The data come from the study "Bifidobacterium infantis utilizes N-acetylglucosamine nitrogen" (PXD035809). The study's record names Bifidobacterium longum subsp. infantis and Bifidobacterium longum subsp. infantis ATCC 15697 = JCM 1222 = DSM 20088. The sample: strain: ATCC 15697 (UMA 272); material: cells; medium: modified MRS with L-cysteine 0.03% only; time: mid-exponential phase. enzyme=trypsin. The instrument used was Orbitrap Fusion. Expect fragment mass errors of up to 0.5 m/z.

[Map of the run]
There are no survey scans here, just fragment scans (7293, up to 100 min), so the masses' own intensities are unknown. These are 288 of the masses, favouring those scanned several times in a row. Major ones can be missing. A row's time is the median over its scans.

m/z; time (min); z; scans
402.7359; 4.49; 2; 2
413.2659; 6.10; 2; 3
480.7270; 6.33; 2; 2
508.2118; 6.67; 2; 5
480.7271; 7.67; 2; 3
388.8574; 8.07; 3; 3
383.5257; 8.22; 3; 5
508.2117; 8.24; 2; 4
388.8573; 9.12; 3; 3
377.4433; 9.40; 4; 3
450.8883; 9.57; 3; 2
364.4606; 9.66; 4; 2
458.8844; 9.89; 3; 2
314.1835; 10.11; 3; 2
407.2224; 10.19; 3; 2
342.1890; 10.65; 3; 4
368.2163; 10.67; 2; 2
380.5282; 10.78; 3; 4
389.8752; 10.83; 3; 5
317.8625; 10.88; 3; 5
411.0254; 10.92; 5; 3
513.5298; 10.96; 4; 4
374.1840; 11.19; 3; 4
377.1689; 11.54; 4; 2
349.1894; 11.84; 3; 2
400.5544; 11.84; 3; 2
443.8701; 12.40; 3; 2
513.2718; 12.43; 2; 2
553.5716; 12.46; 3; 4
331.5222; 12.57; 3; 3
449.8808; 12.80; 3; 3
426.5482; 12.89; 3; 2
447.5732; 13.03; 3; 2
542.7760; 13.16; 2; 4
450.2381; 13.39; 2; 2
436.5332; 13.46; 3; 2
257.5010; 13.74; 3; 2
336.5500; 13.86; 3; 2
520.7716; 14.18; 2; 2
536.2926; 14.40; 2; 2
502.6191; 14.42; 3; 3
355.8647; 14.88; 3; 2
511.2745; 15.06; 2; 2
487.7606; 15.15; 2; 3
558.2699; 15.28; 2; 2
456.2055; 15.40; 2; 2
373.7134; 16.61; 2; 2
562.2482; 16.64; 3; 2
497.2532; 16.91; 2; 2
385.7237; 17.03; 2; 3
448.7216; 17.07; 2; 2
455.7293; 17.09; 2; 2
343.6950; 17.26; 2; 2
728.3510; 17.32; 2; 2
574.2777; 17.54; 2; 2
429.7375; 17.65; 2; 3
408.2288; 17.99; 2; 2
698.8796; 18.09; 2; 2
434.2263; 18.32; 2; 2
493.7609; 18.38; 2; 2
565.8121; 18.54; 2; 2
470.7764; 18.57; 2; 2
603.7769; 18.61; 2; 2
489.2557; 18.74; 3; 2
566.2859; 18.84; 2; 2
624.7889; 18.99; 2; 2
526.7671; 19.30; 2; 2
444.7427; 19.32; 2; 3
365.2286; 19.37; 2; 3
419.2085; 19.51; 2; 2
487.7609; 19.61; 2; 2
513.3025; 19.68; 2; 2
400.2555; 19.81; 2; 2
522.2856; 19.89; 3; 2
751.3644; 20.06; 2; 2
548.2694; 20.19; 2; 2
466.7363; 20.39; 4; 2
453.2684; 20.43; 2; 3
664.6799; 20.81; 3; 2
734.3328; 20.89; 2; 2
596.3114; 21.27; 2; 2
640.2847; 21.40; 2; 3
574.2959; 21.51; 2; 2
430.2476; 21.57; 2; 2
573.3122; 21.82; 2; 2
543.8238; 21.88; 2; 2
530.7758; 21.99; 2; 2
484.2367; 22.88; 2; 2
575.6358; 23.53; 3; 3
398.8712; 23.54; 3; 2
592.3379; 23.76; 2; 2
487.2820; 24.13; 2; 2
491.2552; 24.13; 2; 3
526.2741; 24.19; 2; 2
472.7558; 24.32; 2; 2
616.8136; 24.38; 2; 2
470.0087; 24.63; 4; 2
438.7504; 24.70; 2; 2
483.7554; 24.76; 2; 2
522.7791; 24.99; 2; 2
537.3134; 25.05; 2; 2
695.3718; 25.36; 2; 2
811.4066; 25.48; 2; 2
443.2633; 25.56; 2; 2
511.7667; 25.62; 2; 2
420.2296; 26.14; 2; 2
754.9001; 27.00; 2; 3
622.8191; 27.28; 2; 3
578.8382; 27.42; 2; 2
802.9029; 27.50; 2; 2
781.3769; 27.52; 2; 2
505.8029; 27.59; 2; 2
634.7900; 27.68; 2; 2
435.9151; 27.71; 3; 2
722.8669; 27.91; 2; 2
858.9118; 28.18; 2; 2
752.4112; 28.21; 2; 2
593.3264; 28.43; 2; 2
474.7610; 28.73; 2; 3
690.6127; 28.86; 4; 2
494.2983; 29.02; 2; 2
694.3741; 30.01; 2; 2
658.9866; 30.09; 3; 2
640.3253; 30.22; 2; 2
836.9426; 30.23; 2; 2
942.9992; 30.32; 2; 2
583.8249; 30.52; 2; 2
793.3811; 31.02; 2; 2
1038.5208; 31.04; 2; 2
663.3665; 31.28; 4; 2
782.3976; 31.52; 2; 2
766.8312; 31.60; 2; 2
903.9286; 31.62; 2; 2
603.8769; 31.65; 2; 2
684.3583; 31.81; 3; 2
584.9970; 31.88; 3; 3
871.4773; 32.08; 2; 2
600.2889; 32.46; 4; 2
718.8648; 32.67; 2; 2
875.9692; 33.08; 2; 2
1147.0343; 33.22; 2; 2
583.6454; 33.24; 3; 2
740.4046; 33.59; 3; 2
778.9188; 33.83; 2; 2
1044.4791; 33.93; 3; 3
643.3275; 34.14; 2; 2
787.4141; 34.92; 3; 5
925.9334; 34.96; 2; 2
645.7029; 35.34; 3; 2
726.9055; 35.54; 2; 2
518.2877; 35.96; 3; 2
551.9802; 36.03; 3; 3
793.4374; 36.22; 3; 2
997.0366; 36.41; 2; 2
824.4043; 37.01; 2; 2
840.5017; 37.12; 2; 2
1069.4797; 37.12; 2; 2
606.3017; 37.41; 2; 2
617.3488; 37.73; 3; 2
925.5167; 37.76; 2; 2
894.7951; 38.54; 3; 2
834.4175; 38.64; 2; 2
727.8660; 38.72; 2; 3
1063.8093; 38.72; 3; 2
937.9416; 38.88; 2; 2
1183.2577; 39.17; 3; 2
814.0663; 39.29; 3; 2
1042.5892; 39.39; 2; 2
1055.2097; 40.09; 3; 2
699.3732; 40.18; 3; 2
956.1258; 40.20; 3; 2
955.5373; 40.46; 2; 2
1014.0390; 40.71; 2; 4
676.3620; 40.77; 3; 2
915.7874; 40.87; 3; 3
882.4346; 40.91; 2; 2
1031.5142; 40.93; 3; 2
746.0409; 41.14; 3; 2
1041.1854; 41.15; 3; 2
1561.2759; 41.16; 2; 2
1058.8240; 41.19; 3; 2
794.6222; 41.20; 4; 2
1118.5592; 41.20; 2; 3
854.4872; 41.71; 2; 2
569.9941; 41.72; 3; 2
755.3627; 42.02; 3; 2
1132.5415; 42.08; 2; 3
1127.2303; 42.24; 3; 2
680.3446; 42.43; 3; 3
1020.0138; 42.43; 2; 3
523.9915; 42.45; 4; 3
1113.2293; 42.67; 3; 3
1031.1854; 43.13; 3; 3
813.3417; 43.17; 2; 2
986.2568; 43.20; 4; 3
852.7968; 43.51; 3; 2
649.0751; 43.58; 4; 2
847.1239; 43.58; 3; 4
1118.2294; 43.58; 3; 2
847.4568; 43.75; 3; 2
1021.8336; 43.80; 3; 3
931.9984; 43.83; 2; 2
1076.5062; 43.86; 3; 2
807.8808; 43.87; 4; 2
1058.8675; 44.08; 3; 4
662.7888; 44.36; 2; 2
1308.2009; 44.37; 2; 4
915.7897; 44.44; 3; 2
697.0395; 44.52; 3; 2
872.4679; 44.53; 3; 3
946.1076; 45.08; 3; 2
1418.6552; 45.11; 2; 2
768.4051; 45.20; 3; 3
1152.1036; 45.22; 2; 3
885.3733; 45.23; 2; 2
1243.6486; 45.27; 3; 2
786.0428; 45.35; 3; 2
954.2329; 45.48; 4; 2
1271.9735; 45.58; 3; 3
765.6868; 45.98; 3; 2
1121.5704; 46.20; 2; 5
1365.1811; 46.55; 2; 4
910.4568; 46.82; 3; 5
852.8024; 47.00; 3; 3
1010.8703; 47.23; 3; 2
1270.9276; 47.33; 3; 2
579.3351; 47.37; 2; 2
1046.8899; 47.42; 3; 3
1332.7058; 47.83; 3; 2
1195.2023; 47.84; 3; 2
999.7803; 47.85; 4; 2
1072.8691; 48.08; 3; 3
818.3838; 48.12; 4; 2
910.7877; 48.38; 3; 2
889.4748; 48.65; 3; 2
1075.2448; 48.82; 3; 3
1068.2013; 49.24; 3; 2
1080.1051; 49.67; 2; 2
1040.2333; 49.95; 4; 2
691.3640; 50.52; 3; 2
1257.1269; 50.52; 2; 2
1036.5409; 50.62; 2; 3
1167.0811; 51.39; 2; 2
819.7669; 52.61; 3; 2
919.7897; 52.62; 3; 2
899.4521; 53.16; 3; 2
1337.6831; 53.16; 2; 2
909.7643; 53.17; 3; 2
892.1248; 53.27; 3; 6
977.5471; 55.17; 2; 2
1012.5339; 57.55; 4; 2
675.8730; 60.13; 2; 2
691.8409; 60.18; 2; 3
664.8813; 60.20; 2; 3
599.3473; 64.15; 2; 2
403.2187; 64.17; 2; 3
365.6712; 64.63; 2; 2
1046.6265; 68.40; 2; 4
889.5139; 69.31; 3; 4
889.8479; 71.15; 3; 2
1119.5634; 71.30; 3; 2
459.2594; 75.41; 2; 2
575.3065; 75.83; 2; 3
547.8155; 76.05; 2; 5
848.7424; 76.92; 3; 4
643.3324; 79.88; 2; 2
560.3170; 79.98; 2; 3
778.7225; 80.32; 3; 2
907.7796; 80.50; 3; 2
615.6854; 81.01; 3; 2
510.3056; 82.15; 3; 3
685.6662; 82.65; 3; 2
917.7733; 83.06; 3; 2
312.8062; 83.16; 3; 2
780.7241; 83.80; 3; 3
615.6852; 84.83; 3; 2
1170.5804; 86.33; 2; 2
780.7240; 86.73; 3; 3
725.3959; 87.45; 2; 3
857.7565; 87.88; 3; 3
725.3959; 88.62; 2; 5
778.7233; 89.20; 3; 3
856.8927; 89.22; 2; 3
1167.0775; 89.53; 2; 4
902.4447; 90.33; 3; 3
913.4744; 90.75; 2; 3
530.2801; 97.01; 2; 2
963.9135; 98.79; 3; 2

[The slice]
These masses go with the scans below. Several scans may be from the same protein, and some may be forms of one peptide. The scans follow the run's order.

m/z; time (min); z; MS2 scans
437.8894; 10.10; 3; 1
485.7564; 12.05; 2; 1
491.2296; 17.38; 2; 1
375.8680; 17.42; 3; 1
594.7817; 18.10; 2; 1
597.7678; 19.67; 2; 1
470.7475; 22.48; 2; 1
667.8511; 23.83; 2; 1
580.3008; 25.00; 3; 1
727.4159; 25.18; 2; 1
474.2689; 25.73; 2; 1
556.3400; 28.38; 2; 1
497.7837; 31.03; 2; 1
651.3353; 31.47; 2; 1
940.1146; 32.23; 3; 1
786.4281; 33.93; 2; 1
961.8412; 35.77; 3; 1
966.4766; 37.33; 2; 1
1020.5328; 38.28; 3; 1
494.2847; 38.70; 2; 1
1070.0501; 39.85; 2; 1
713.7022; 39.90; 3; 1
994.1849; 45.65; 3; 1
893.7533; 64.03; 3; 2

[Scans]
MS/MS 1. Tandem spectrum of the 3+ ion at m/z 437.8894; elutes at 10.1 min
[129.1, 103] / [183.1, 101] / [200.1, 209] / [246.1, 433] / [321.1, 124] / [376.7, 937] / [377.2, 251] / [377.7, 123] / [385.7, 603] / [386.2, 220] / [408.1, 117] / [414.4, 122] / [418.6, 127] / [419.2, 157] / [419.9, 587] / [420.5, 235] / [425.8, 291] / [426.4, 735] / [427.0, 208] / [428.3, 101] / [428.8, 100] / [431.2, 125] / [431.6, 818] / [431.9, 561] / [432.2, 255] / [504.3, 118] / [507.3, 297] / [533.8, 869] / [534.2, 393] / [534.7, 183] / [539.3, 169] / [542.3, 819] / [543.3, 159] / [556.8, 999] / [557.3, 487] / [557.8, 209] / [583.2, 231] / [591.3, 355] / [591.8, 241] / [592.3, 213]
Annotation: [(129.1, "y1-H2O"), (183.1, "b2-NH3"), (200.1, "b2"), (246.1, "y2"), (321.1, "y5 2+"), (385.7, "y6 2+"), (414.4, "y10 3+"), (431.9, "precursor-H2O 3+"), (504.3, "y4"), (507.3, "y8 2+"), (533.8, "b9 2+"), (542.3, "b5"), (543.3, "b5 isotope"), (556.8, "y9 2+"), (583.2, "b10 2+")]
Ranked matches:
1) AQVKDEHEEVK, secure, 99%

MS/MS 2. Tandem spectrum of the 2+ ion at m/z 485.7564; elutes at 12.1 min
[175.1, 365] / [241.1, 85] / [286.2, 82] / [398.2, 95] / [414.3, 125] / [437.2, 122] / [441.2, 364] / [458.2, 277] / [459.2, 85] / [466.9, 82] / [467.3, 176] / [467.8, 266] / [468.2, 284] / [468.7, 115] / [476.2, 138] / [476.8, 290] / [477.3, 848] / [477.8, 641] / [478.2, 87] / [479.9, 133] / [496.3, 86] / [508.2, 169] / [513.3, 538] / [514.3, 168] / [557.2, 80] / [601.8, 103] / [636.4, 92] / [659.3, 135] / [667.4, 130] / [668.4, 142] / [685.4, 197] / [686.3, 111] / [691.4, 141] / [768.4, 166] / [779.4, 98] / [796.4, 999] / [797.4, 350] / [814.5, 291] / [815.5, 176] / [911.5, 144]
Annotation: [(175.1, "y1"), (286.2, "b2"), (414.3, "b3"), (441.2, "y4-NH3"), (458.2, "y4"), (459.2, "y4 isotope"), (476.8, "precursor-H2O 2+"), (496.3, "b4-NH3"), (513.3, "b4"), (514.3, "b4 isotope"), (557.2, "y5"), (667.4, "b6"), (668.4, "y6-NH3"), (685.4, "y6"), (686.3, "y6 isotope"), (768.4, "a7"), (779.4, "b7-NH3"), (796.4, "b7"), (797.4, "b7 isotope"), (814.5, "y7"), (815.5, "y7 isotope")]
Ranked matches:
1) REQVPGER, secure, 99%

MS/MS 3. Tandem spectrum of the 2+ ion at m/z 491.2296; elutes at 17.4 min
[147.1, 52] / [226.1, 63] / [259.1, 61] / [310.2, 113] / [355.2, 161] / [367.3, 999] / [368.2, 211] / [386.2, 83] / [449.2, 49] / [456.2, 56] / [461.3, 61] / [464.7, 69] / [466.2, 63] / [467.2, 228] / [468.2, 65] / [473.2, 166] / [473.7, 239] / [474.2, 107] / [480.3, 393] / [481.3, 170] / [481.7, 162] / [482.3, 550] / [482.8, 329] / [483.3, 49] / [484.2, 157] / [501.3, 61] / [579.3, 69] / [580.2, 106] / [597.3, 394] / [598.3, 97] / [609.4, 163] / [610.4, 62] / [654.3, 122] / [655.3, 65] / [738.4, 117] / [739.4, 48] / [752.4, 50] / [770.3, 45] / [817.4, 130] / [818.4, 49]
Annotation: [(147.1, "y1"), (226.1, "b2-H2O"), (310.2, "y2"), (355.2, "b3-H2O"), (367.3, "y3"), (368.2, "y3 isotope"), (480.3, "y4"), (481.3, "y4 isotope"), (482.3, "precursor-H2O 2+"), (484.2, "b4-H2O"), (597.3, "b5-H2O"), (609.4, "y5"), (610.4, "y5 isotope"), (654.3, "b6-H2O"), (738.4, "y6"), (739.4, "y6 isotope"), (817.4, "b7-H2O")]
Ranked matches:
1) ENEELGYK, secure, 99%

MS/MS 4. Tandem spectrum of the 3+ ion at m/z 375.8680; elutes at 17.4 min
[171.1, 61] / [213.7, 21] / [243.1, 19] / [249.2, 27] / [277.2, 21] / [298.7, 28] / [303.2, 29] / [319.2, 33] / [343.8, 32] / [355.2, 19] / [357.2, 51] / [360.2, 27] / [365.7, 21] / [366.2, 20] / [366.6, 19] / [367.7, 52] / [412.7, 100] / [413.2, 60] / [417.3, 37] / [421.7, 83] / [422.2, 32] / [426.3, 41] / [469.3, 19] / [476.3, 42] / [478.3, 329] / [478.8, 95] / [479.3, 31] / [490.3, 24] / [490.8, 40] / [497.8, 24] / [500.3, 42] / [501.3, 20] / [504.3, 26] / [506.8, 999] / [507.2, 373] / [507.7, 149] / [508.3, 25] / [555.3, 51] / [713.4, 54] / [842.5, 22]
Annotation: [(171.1, "b2"), (213.7, "y4 2+"), (277.2, "b6-H2O 2+"), (355.2, "y3"), (357.2, "y7 2+"), (412.7, "y8-H2O 2+"), (421.7, "y8 2+"), (426.3, "y4"), (478.3, "y9 2+"), (490.3, "b10 2+"), (500.3, "b5"), (506.8, "y10 2+"), (555.3, "y5"), (713.4, "y7"), (842.5, "y8")]
Ranked matches:
1) IGIESAEAHAK, secure, 99%

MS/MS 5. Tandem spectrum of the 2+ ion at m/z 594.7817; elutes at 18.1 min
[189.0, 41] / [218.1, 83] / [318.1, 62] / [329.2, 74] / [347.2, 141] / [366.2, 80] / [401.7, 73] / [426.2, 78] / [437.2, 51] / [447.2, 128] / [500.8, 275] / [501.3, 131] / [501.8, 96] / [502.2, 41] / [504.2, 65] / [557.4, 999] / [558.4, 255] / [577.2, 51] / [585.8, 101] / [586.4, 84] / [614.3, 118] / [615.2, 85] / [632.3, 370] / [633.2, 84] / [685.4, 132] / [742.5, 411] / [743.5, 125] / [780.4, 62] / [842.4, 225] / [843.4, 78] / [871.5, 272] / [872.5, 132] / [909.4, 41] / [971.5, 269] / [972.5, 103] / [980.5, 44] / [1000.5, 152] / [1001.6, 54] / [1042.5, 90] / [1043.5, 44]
Annotation: [(189.0, "b2"), (218.1, "y2"), (318.1, "b3"), (329.2, "y3-H2O"), (347.2, "y3"), (447.2, "b4"), (500.8, "y9 2+"), (504.2, "b5"), (557.4, "y5"), (558.4, "y5 isotope"), (585.8, "precursor-H2O 2+"), (614.3, "b6-H2O"), (632.3, "b6"), (633.2, "b6 isotope"), (685.4, "y6"), (742.5, "y7"), (743.5, "y7 isotope"), (842.4, "b8"), (843.4, "b8 isotope"), (871.5, "y8"), (872.5, "y8 isotope"), (971.5, "b9"), (972.5, "b9 isotope"), (1000.5, "y9"), (1001.6, "y9 isotope"), (1042.5, "b10"), (1043.5, "b10 isotope")]
Ranked matches:
1) GMEEGQPIEAK, secure, 99%

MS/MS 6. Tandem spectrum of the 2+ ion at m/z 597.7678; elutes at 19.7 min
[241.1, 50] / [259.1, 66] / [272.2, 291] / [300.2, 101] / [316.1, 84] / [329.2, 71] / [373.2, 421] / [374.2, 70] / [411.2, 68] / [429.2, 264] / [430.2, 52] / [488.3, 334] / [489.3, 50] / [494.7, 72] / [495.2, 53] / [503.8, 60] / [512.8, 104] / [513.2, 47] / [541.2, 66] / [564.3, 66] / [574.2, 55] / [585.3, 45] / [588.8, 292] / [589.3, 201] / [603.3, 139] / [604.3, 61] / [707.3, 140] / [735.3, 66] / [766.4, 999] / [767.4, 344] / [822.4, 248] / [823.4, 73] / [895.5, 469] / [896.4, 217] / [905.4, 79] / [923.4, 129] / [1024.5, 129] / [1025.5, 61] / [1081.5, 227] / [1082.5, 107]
Annotation: [(272.2, "y2 or a3"), (300.2, "b3"), (373.2, "y3"), (374.2, "y3 isotope"), (411.2, "b4-H2O"), (429.2, "b4"), (430.2, "b4 isotope"), (488.3, "y4"), (489.3, "y4 isotope"), (503.8, "y8-H2O 2+"), (512.8, "y8 2+"), (541.2, "y9 2+"), (564.3, "a5"), (574.2, "b5-H2O"), (585.3, "y5-H2O"), (588.8, "precursor-H2O 2+"), (603.3, "y5"), (604.3, "y5 isotope"), (707.3, "b6"), (766.4, "y6"), (767.4, "y6 isotope"), (822.4, "b7"), (823.4, "b7 isotope"), (895.5, "y7"), (896.4, "y7 isotope"), (905.4, "b8-H2O"), (923.4, "b8"), (1024.5, "y8"), (1025.5, "y8 isotope"), (1081.5, "y9"), (1082.5, "y9 isotope")]
Ranked matches:
1) LGEEYDDTPR, secure, 99%

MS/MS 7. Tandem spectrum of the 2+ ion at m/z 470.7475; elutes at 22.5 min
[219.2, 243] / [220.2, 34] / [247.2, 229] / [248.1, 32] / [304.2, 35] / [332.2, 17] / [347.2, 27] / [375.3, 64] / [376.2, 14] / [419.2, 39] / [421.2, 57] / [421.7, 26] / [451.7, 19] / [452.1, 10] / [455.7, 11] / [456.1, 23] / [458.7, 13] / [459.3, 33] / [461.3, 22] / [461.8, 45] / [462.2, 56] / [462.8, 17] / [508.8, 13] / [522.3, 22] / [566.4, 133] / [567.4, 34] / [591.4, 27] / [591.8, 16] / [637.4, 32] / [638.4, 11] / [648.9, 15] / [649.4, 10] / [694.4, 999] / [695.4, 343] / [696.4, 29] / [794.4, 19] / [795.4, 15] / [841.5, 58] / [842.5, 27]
Annotation: [(219.2, "a2"), (247.2, "b2"), (304.2, "b3"), (332.2, "y3"), (375.3, "b4"), (376.2, "b4 isotope"), (419.2, "y4"), (421.2, "y8 2+"), (461.8, "precursor-H2O 2+"), (522.3, "b5"), (566.4, "y5"), (567.4, "y5 isotope"), (591.4, "b6-H2O"), (637.4, "y6"), (694.4, "y7"), (695.4, "y7 isotope"), (794.4, "b8"), (841.5, "y8"), (842.5, "y8 isotope")]
Ranked matches:
1) VFGAFSGQK, secure, 99%

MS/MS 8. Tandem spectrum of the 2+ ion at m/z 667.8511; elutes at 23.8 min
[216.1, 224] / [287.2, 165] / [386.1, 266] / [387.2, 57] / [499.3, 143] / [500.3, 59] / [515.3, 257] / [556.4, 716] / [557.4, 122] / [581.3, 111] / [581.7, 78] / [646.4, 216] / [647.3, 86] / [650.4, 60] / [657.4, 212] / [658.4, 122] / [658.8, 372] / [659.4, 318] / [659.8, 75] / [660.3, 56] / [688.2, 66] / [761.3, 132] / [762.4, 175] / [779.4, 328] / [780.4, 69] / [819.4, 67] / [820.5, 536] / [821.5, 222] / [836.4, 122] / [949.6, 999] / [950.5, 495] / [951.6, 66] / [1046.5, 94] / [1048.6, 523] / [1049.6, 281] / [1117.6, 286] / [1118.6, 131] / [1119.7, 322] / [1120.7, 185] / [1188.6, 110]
Annotation: [(216.1, "b2"), (287.2, "b3"), (386.1, "b4"), (387.2, "b4 isotope"), (499.3, "y5"), (500.3, "y5 isotope"), (515.3, "b5"), (556.4, "y6"), (557.4, "y6 isotope"), (650.4, "a6"), (657.4, "y7"), (658.8, "precursor-H2O 2+"), (761.3, "b7-H2O"), (762.4, "b7-NH3"), (779.4, "b7"), (780.4, "b7 isotope"), (819.4, "b8-NH3"), (820.5, "y8"), (821.5, "y8 isotope"), (836.4, "b8"), (949.6, "y9"), (950.5, "y9 isotope"), (1046.5, "b10"), (1048.6, "y10"), (1049.6, "y10 isotope"), (1117.6, "b11"), (1118.6, "b11 isotope"), (1119.7, "y11"), (1120.7, "y11 isotope"), (1188.6, "b12")]
Ranked matches:
1) NTAVEYTGPLAAK, secure, 99%

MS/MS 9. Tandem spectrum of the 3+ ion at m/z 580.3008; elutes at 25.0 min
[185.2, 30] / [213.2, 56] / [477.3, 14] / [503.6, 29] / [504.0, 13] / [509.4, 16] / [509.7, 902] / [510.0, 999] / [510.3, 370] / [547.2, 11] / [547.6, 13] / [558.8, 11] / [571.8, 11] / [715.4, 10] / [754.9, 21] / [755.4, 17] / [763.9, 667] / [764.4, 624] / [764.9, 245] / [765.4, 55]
Annotation: [(185.2, "a2"), (213.2, "b2"), (510.0, "y13 3+"), (763.9, "y13 2+")]
Ranked matches:
1) VLPTDRPDAWEVQGR, uncertain, 60%

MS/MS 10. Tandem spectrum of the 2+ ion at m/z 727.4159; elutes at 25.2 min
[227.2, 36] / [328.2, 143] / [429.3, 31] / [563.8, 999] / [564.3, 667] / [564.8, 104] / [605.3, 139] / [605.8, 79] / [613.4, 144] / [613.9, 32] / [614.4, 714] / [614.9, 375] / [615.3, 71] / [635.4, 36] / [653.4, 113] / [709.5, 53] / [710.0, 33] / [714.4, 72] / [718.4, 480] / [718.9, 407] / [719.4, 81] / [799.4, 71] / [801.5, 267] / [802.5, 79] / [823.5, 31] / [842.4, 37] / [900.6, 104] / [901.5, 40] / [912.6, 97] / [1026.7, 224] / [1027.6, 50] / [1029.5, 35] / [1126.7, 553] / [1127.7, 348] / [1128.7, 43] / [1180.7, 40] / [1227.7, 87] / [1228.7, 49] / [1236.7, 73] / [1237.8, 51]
Annotation: [(227.2, "b2"), (328.2, "b3"), (563.8, "y11 2+"), (605.3, "y12-H2O 2+"), (613.4, "y6"), (614.4, "y12 2+"), (635.4, "b6-H2O"), (653.4, "b6"), (714.4, "y7"), (718.4, "precursor-H2O 2+"), (801.5, "y8"), (802.5, "y8 isotope"), (823.5, "b8-H2O"), (900.6, "y9"), (901.5, "y9 isotope"), (1029.5, "y10"), (1126.7, "y11"), (1127.7, "y11 isotope"), (1227.7, "y12"), (1228.7, "y12 isotope"), (1236.7, "b12"), (1237.8, "b12 isotope")]
Ranked matches:
1) ILTPEVSTPQAVAK, secure, 99%

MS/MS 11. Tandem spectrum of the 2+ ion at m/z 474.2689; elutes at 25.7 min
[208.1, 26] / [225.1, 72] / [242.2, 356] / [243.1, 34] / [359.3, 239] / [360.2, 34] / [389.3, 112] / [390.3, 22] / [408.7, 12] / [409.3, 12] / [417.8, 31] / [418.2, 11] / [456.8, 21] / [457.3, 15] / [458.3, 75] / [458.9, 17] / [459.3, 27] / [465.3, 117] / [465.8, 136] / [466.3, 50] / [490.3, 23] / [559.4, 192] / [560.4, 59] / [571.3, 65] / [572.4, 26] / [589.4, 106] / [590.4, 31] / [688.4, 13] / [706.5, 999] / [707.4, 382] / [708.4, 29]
Annotation: [(225.1, "b2-NH3"), (242.2, "b2"), (359.3, "y3"), (360.2, "y3 isotope"), (389.3, "b3"), (390.3, "b3 isotope"), (417.8, "y7 2+"), (458.3, "y4"), (465.3, "precursor-H2O 2+"), (490.3, "b4"), (559.4, "y5"), (560.4, "y5 isotope"), (571.3, "b5-H2O"), (589.4, "b5"), (590.4, "b5 isotope"), (688.4, "y6-H2O"), (706.5, "y6"), (707.4, "y6 isotope")]
Ranked matches:
1) LQFTVPSR, secure, 99%

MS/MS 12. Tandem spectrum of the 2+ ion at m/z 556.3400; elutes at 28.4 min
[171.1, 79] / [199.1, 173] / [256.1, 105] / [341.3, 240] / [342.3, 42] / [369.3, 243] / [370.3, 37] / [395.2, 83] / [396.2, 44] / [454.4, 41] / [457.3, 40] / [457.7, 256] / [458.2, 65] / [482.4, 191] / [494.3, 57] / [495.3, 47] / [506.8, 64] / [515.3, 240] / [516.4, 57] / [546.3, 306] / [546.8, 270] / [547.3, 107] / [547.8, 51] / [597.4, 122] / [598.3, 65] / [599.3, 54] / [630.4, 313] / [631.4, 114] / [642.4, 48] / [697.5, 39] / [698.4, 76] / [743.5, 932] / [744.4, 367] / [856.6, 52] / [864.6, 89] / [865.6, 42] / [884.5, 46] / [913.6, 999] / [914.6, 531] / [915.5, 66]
Annotation: [(171.1, "a2"), (199.1, "b2"), (256.1, "b3"), (341.3, "a4"), (369.3, "b4"), (370.3, "b4 isotope"), (454.4, "a5"), (457.7, "y9 2+"), (482.4, "b5"), (506.8, "y10 2+"), (515.3, "y5"), (516.4, "y5 isotope"), (597.4, "b6"), (630.4, "y6"), (631.4, "y6 isotope"), (743.5, "y7"), (744.4, "y7 isotope"), (856.6, "y8"), (864.6, "b9"), (865.6, "b9 isotope"), (913.6, "y9"), (914.6, "y9 isotope")]
Ranked matches:
1) VVGILDPGITK, secure, 99%

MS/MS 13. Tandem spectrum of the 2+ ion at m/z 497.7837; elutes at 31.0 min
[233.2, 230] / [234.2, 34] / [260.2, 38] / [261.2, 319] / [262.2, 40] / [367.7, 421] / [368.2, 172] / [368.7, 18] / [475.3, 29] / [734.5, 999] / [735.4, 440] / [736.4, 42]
Annotation: [(233.2, "a2"), (260.2, "y2"), (261.2, "b2"), (367.7, "y6 2+"), (734.5, "y6")]
Ranked matches:
1) FLPYVDIK, probable, 90%

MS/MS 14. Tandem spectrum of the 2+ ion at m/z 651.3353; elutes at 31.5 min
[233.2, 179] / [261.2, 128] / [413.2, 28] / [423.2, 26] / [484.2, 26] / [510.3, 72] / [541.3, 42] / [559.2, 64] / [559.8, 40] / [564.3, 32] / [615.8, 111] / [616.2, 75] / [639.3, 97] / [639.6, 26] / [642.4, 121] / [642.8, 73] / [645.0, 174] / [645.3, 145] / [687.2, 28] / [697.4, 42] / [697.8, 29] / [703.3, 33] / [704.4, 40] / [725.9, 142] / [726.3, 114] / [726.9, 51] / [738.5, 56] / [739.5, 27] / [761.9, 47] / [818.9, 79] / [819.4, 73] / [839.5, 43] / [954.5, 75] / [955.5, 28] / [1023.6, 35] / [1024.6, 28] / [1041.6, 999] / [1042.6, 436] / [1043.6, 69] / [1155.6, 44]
Annotation: [(233.2, "a2"), (261.2, "b2"), (423.2, "y3"), (510.3, "y4"), (564.3, "b5"), (639.3, "y5"), (642.4, "precursor-H2O 2+"), (645.3, "b6-H2O"), (738.5, "y6"), (739.5, "y6 isotope"), (839.5, "y7"), (954.5, "y8"), (955.5, "y8 isotope"), (1023.6, "y9-H2O"), (1041.6, "y9"), (1155.6, "b10")]
Ranked matches:
1) FISDTVESYIK, secure, 99%

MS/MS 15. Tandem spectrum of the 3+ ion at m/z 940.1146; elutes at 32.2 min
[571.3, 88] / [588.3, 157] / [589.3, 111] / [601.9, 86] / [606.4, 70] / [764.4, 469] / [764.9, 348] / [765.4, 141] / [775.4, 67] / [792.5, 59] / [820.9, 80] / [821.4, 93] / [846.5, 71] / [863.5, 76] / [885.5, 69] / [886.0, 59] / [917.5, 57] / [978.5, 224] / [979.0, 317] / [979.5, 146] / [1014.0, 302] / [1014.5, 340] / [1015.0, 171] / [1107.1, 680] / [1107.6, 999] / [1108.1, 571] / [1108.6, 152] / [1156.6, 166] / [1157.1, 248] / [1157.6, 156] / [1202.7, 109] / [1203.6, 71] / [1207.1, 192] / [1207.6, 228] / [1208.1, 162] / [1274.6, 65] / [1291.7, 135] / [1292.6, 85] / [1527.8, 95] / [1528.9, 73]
Annotation: [(588.3, "b6-H2O"), (601.9, "y11 2+"), (606.4, "b6"), (764.4, "y14 2+"), (775.4, "b7-NH3"), (792.5, "b7"), (820.9, "y15 2+"), (846.5, "b8-NH3"), (863.5, "b8"), (885.5, "y16 2+"), (917.5, "b9-NH3"), (978.5, "y18 2+"), (1014.0, "y19 2+"), (1107.1, "y20 2+"), (1156.6, "y21 2+"), (1202.7, "y11"), (1203.6, "y11 isotope"), (1207.1, "y22 2+"), (1274.6, "b12-NH3"), (1291.7, "b12"), (1292.6, "b12 isotope"), (1527.8, "y14"), (1528.9, "y14 isotope")]
Ranked matches:
1) SGNFTVWAADEIPVEPTEDNPHPAPK, probable, 90%

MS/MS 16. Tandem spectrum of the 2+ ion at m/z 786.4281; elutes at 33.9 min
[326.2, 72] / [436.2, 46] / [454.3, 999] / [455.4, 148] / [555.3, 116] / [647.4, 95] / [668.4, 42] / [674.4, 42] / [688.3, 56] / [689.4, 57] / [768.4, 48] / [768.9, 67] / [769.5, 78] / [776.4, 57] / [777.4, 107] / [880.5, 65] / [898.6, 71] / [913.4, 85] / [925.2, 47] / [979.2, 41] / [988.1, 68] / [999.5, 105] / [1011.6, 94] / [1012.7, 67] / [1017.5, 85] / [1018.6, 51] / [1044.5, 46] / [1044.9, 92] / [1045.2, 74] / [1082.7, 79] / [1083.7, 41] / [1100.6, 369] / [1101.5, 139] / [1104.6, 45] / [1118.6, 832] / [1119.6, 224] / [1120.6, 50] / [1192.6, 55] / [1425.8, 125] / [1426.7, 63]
Annotation: [(436.2, "y4-H2O"), (454.3, "y4"), (455.4, "y4 isotope"), (555.3, "y5"), (668.4, "y6"), (674.4, "b7"), (769.5, "y7"), (777.4, "precursor-H2O 2+"), (880.5, "y8-H2O"), (898.6, "y8"), (999.5, "b10-H2O"), (1011.6, "y9"), (1012.7, "y9 isotope"), (1017.5, "b10"), (1018.6, "b10 isotope"), (1100.6, "b11-H2O"), (1101.5, "b11-H2O isotope"), (1118.6, "b11"), (1119.6, "b11 isotope"), (1425.8, "b14"), (1426.7, "b14 isotope")]
Ranked matches:
1) SSTADVLETLTPPIK, secure, 99%

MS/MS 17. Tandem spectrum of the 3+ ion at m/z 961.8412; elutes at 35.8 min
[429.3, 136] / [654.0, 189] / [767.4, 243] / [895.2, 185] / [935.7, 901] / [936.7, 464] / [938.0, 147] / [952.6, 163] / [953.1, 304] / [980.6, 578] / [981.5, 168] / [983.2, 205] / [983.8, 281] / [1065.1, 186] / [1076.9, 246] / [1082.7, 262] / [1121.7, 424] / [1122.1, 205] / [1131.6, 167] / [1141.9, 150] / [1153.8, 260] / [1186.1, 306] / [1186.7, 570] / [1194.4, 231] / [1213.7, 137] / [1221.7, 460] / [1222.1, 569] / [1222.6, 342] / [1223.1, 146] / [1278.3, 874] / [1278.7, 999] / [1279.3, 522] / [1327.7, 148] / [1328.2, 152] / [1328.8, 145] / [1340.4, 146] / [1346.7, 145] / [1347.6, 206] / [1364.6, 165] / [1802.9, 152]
Annotation: [(429.3, "y4"), (767.4, "y7"), (895.2, "y18-H2O 2+"), (935.7, "y9"), (936.7, "y9 isotope"), (952.6, "y19 2+ or a8"), (980.6, "b8"), (981.5, "b8 isotope"), (1082.7, "y10"), (1131.6, "y22-H2O 2+ or y22-NH3 2+"), (1153.8, "y11"), (1346.7, "b12-H2O"), (1347.6, "b12-NH3"), (1364.6, "b12")]
Ranked matches:
1) (-17.03)-QQLDHFEVPESAPVGIAFPAPIKPGQK, probable, 90%

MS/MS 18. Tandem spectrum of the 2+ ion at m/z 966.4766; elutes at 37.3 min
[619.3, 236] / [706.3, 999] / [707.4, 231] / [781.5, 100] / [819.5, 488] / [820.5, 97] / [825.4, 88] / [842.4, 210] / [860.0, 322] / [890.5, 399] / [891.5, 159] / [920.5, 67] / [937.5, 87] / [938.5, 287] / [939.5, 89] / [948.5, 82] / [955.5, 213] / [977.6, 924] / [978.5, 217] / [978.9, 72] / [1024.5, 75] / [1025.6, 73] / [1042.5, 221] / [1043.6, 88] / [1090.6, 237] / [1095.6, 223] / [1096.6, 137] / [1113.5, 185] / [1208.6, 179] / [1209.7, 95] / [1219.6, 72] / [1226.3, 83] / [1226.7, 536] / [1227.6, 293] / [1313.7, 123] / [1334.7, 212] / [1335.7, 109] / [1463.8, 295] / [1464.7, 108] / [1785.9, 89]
Annotation: [(619.3, "y5"), (706.3, "y6"), (707.4, "y6 isotope"), (819.5, "y7"), (820.5, "y7 isotope"), (825.4, "b8-NH3"), (842.4, "b8"), (890.5, "y8"), (891.5, "y8 isotope"), (937.5, "b9-H2O"), (938.5, "b9-NH3"), (939.5, "b9-NH3 isotope"), (955.5, "b9"), (977.6, "y9"), (978.5, "y9 isotope"), (1024.5, "b10-H2O"), (1042.5, "b10"), (1043.6, "b10 isotope"), (1090.6, "y10"), (1095.6, "b11-H2O"), (1096.6, "b11-H2O isotope"), (1113.5, "b11"), (1208.6, "b12-H2O"), (1219.6, "y11"), (1226.7, "b12"), (1227.6, "b12 isotope"), (1313.7, "b13"), (1334.7, "y12"), (1335.7, "y12 isotope"), (1463.8, "y13"), (1464.7, "y13 isotope"), (1785.9, "b17")]
Ranked matches:
1) AVNALEDEISALSDEDLK, secure, 99%

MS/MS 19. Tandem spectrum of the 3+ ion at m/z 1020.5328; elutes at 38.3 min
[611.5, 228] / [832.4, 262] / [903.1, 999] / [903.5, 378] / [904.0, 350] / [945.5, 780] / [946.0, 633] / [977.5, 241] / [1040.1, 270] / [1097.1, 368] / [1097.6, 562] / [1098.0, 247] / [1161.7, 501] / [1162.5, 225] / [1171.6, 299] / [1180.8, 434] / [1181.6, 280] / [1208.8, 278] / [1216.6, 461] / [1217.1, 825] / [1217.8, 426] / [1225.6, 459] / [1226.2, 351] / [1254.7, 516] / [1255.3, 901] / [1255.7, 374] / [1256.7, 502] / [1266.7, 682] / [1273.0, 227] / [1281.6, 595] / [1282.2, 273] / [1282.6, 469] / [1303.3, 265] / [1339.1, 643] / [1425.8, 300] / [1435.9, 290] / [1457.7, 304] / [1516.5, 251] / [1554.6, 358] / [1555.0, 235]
Annotation: [(611.5, "b6"), (903.1, "y17 2+"), (1097.1, "y21 2+"), (1171.6, "y11"), (1281.6, "y24 2+ or b25 2+")]
Ranked matches:
1) LITGIIQQDASDPSNVHVAMGDVEAILPR, uncertain, 60%

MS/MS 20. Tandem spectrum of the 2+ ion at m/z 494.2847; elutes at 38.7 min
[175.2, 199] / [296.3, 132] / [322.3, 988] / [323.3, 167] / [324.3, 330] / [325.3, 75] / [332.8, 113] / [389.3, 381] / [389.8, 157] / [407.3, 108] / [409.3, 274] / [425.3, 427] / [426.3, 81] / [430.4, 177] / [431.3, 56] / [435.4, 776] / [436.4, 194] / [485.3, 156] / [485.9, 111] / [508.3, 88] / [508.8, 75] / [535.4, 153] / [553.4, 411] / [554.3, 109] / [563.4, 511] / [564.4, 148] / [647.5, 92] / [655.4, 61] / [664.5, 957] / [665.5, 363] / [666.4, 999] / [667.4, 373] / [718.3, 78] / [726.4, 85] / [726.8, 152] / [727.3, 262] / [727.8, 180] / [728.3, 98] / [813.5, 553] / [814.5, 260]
Annotation: [(175.2, "y1"), (296.3, "a3"), (322.3, "y2"), (324.3, "b3"), (332.8, "y5 2+"), (389.3, "y6 2+"), (407.3, "b4-H2O"), (425.3, "b4"), (426.3, "b4 isotope"), (435.4, "y3"), (436.4, "y3 isotope"), (485.3, "precursor-H2O 2+"), (535.4, "b5-H2O"), (553.4, "b5"), (554.3, "b5 isotope"), (563.4, "y4"), (564.4, "y4 isotope"), (664.5, "y5"), (665.5, "y5 isotope"), (666.4, "b6"), (667.4, "b6 isotope"), (813.5, "b7"), (814.5, "b7 isotope")]
Ranked matches:
1) (-17.03)-QVITQLFR, secure, 99%

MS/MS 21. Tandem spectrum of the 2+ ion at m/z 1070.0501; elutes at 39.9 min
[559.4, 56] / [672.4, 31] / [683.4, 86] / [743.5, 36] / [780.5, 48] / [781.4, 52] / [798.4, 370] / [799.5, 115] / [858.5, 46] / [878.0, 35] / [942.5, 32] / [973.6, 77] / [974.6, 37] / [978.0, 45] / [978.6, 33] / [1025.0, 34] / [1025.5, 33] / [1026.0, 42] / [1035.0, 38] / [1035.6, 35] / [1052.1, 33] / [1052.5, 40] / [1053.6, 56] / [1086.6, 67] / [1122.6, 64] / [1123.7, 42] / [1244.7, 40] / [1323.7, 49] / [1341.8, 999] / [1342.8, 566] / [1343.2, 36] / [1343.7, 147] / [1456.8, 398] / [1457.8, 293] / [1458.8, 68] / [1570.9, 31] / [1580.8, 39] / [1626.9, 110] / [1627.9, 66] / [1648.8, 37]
Annotation: [(559.4, "y5"), (672.4, "y6"), (683.4, "b7"), (743.5, "y7"), (780.5, "b8-H2O"), (781.4, "b8-NH3"), (798.4, "b8"), (799.5, "b8 isotope"), (858.5, "y8"), (878.0, "y17 2+"), (942.5, "y18 2+"), (973.6, "y9"), (974.6, "y9 isotope"), (978.0, "y19 2+"), (1025.5, "a11"), (1035.6, "b11-H2O"), (1053.6, "b11"), (1086.6, "y10"), (1244.7, "y12"), (1323.7, "y13-H2O"), (1341.8, "y13"), (1342.8, "y13 isotope"), (1456.8, "y14"), (1457.8, "y14 isotope"), (1580.8, "b16"), (1626.9, "y16"), (1627.9, "y16 isotope")]
Ranked matches:
1) LAAEQGIDPGTLDDALAEALR, secure, 99%

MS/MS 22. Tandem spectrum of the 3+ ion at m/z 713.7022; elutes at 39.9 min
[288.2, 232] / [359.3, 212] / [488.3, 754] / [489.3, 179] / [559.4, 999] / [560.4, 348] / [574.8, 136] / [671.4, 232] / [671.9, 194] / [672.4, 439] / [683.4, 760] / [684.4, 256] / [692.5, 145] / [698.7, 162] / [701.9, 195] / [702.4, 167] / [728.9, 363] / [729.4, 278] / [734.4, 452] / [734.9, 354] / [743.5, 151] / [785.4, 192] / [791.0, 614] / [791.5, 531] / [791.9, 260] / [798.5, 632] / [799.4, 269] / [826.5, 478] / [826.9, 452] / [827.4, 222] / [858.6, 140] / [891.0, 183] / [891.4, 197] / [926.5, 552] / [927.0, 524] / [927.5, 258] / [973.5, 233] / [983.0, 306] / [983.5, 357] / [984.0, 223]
The same neutral mass as scan 21, in a different charge state and at about the same time. Recurring here: that scan's b7, b8, y5, y6, y7, y8 and y9.
Annotation: [(288.2, "y2"), (359.3, "y3"), (488.3, "y4"), (489.3, "y4 isotope"), (559.4, "y5"), (560.4, "y5 isotope"), (574.8, "b12-H2O 2+"), (671.4, "y13 2+"), (672.4, "y6"), (683.4, "b7"), (684.4, "b7 isotope"), (698.7, "b14 2+"), (728.9, "y14 2+"), (734.4, "b15 2+"), (743.5, "y7"), (785.4, "y15 2+"), (791.0, "b16 2+"), (798.5, "b8"), (799.4, "b8 isotope"), (826.5, "b17 2+"), (858.6, "y8"), (891.4, "b18 2+"), (926.5, "b19 2+"), (973.5, "y9"), (983.0, "b20 2+")]
Ranked matches:
1) LAAEQGIDPGTLDDALAEALR, secure, 99%

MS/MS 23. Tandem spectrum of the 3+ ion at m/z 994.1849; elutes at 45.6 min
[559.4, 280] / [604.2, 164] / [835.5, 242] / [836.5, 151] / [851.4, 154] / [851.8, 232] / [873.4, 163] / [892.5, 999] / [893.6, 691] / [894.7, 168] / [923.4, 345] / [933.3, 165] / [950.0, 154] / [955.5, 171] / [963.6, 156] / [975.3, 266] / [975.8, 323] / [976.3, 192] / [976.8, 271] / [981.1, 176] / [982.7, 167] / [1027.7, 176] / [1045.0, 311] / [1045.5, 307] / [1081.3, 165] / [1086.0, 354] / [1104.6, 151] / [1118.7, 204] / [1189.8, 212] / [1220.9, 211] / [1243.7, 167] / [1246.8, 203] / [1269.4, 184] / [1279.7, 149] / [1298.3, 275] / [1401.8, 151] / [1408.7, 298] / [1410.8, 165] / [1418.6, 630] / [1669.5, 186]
Annotation: [(559.4, "y5"), (604.2, "b5"), (835.5, "y7"), (836.5, "y7 isotope"), (851.8, "y16 2+"), (892.5, "y8"), (893.6, "y8 isotope"), (933.3, "y17 2+"), (1045.0, "b19 2+"), (1104.6, "y20 2+"), (1118.7, "y10"), (1189.8, "y11"), (1279.7, "b11"), (1408.7, "b12")]
Ranked matches:
1) VEDFLGIDNLYEPANTALIGYLNNAIK, probable, 90%

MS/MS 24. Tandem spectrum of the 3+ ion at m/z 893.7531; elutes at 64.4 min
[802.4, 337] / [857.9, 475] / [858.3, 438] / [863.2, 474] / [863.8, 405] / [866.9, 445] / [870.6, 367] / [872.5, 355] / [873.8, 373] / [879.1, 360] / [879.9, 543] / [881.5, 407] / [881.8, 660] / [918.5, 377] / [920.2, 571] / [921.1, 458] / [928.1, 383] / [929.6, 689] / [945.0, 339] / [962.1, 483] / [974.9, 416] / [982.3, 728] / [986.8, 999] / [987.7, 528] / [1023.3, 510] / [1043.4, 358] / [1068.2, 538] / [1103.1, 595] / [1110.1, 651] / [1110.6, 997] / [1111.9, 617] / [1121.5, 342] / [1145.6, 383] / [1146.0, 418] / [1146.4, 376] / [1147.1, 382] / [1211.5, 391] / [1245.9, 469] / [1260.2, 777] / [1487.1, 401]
Annotation: -
Ranked matches: not identified

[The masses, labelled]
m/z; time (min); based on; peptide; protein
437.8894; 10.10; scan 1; AQVKDEHEEVK; secA
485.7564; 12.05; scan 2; REQVPGER; nusA
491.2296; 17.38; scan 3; ENEELGYK; ROK family protein (B7GPU9)
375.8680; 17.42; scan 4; IGIESAEAHAK; nusA
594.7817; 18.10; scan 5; GMEEGQPIEAK; secA
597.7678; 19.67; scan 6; LGEEYDDTPR; nusA
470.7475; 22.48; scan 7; VFGAFSGQK; nusA
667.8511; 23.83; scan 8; NTAVEYTGPLAAK; bipA
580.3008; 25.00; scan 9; VLPTDRPDAWEVQGR (uncertain); bipA, if the peptide is right
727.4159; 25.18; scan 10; ILTPEVSTPQAVAK; ROK family protein (B7GPU9)
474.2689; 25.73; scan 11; LQFTVPSR; bipA
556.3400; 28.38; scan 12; VVGILDPGITK; secA
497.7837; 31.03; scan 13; FLPYVDIK; ROK family protein (B7GPU9)
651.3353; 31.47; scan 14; FISDTVESYIK; secA
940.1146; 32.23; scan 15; SGNFTVWAADEIPVEPTEDNPHPAPK; nusA
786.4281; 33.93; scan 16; SSTADVLETLTPPIK; bipA
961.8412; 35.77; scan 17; (-17.03)-QQLDHFEVPESAPVGIAFPAPIKPGQK; ROK family protein (B7GPU9)
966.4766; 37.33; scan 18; AVNALEDEISALSDEDLK; secA
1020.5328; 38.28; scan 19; LITGIIQQDASDPSNVHVAMGDVEAILPR (uncertain); nusA, if the peptide is right
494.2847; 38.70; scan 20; (-17.03)-QVITQLFR; nusA
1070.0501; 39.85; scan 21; LAAEQGIDPGTLDDALAEALR; nusA
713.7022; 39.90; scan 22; LAAEQGIDPGTLDDALAEALR; nusA
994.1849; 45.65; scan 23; VEDFLGIDNLYEPANTALIGYLNNAIK; secA
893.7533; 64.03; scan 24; unlabelled; -

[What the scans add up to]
- Scans 1, 5, 12, 14, 18 and 23: 6 peptides of Protein translocase subunit SecA (secA, B7GQH1). These scans cover residues 26-43, 260-297, 536-546, 607-617 and 675-685 of its 964 residues.
- Scans 2, 4, 6, 7, 15, 20, 21 and 22: 7 peptides of Transcription termination/antitermination protein NusA (nusA, B7GNA4). These scans cover residues 11-31, 52-87, 99-106, 113-121, 153-160 and 325-335 of its 355 residues. Scan 19 may belong here too.
- Scans 3, 10, 13 and 17: 4 peptides of ROK family protein (Blon_0725, B7GPU9). These scans cover residues 36-49, 53-79, 180-187 and 222-229 of its 255 residues.
- Scans 8, 11 and 16: 3 peptides of Large ribosomal subunit assembly factor BipA (bipA, B7GQD4). These scans cover residues 62-74, 469-476 and 577-591 of its 643 residues. Scan 9 may belong here too.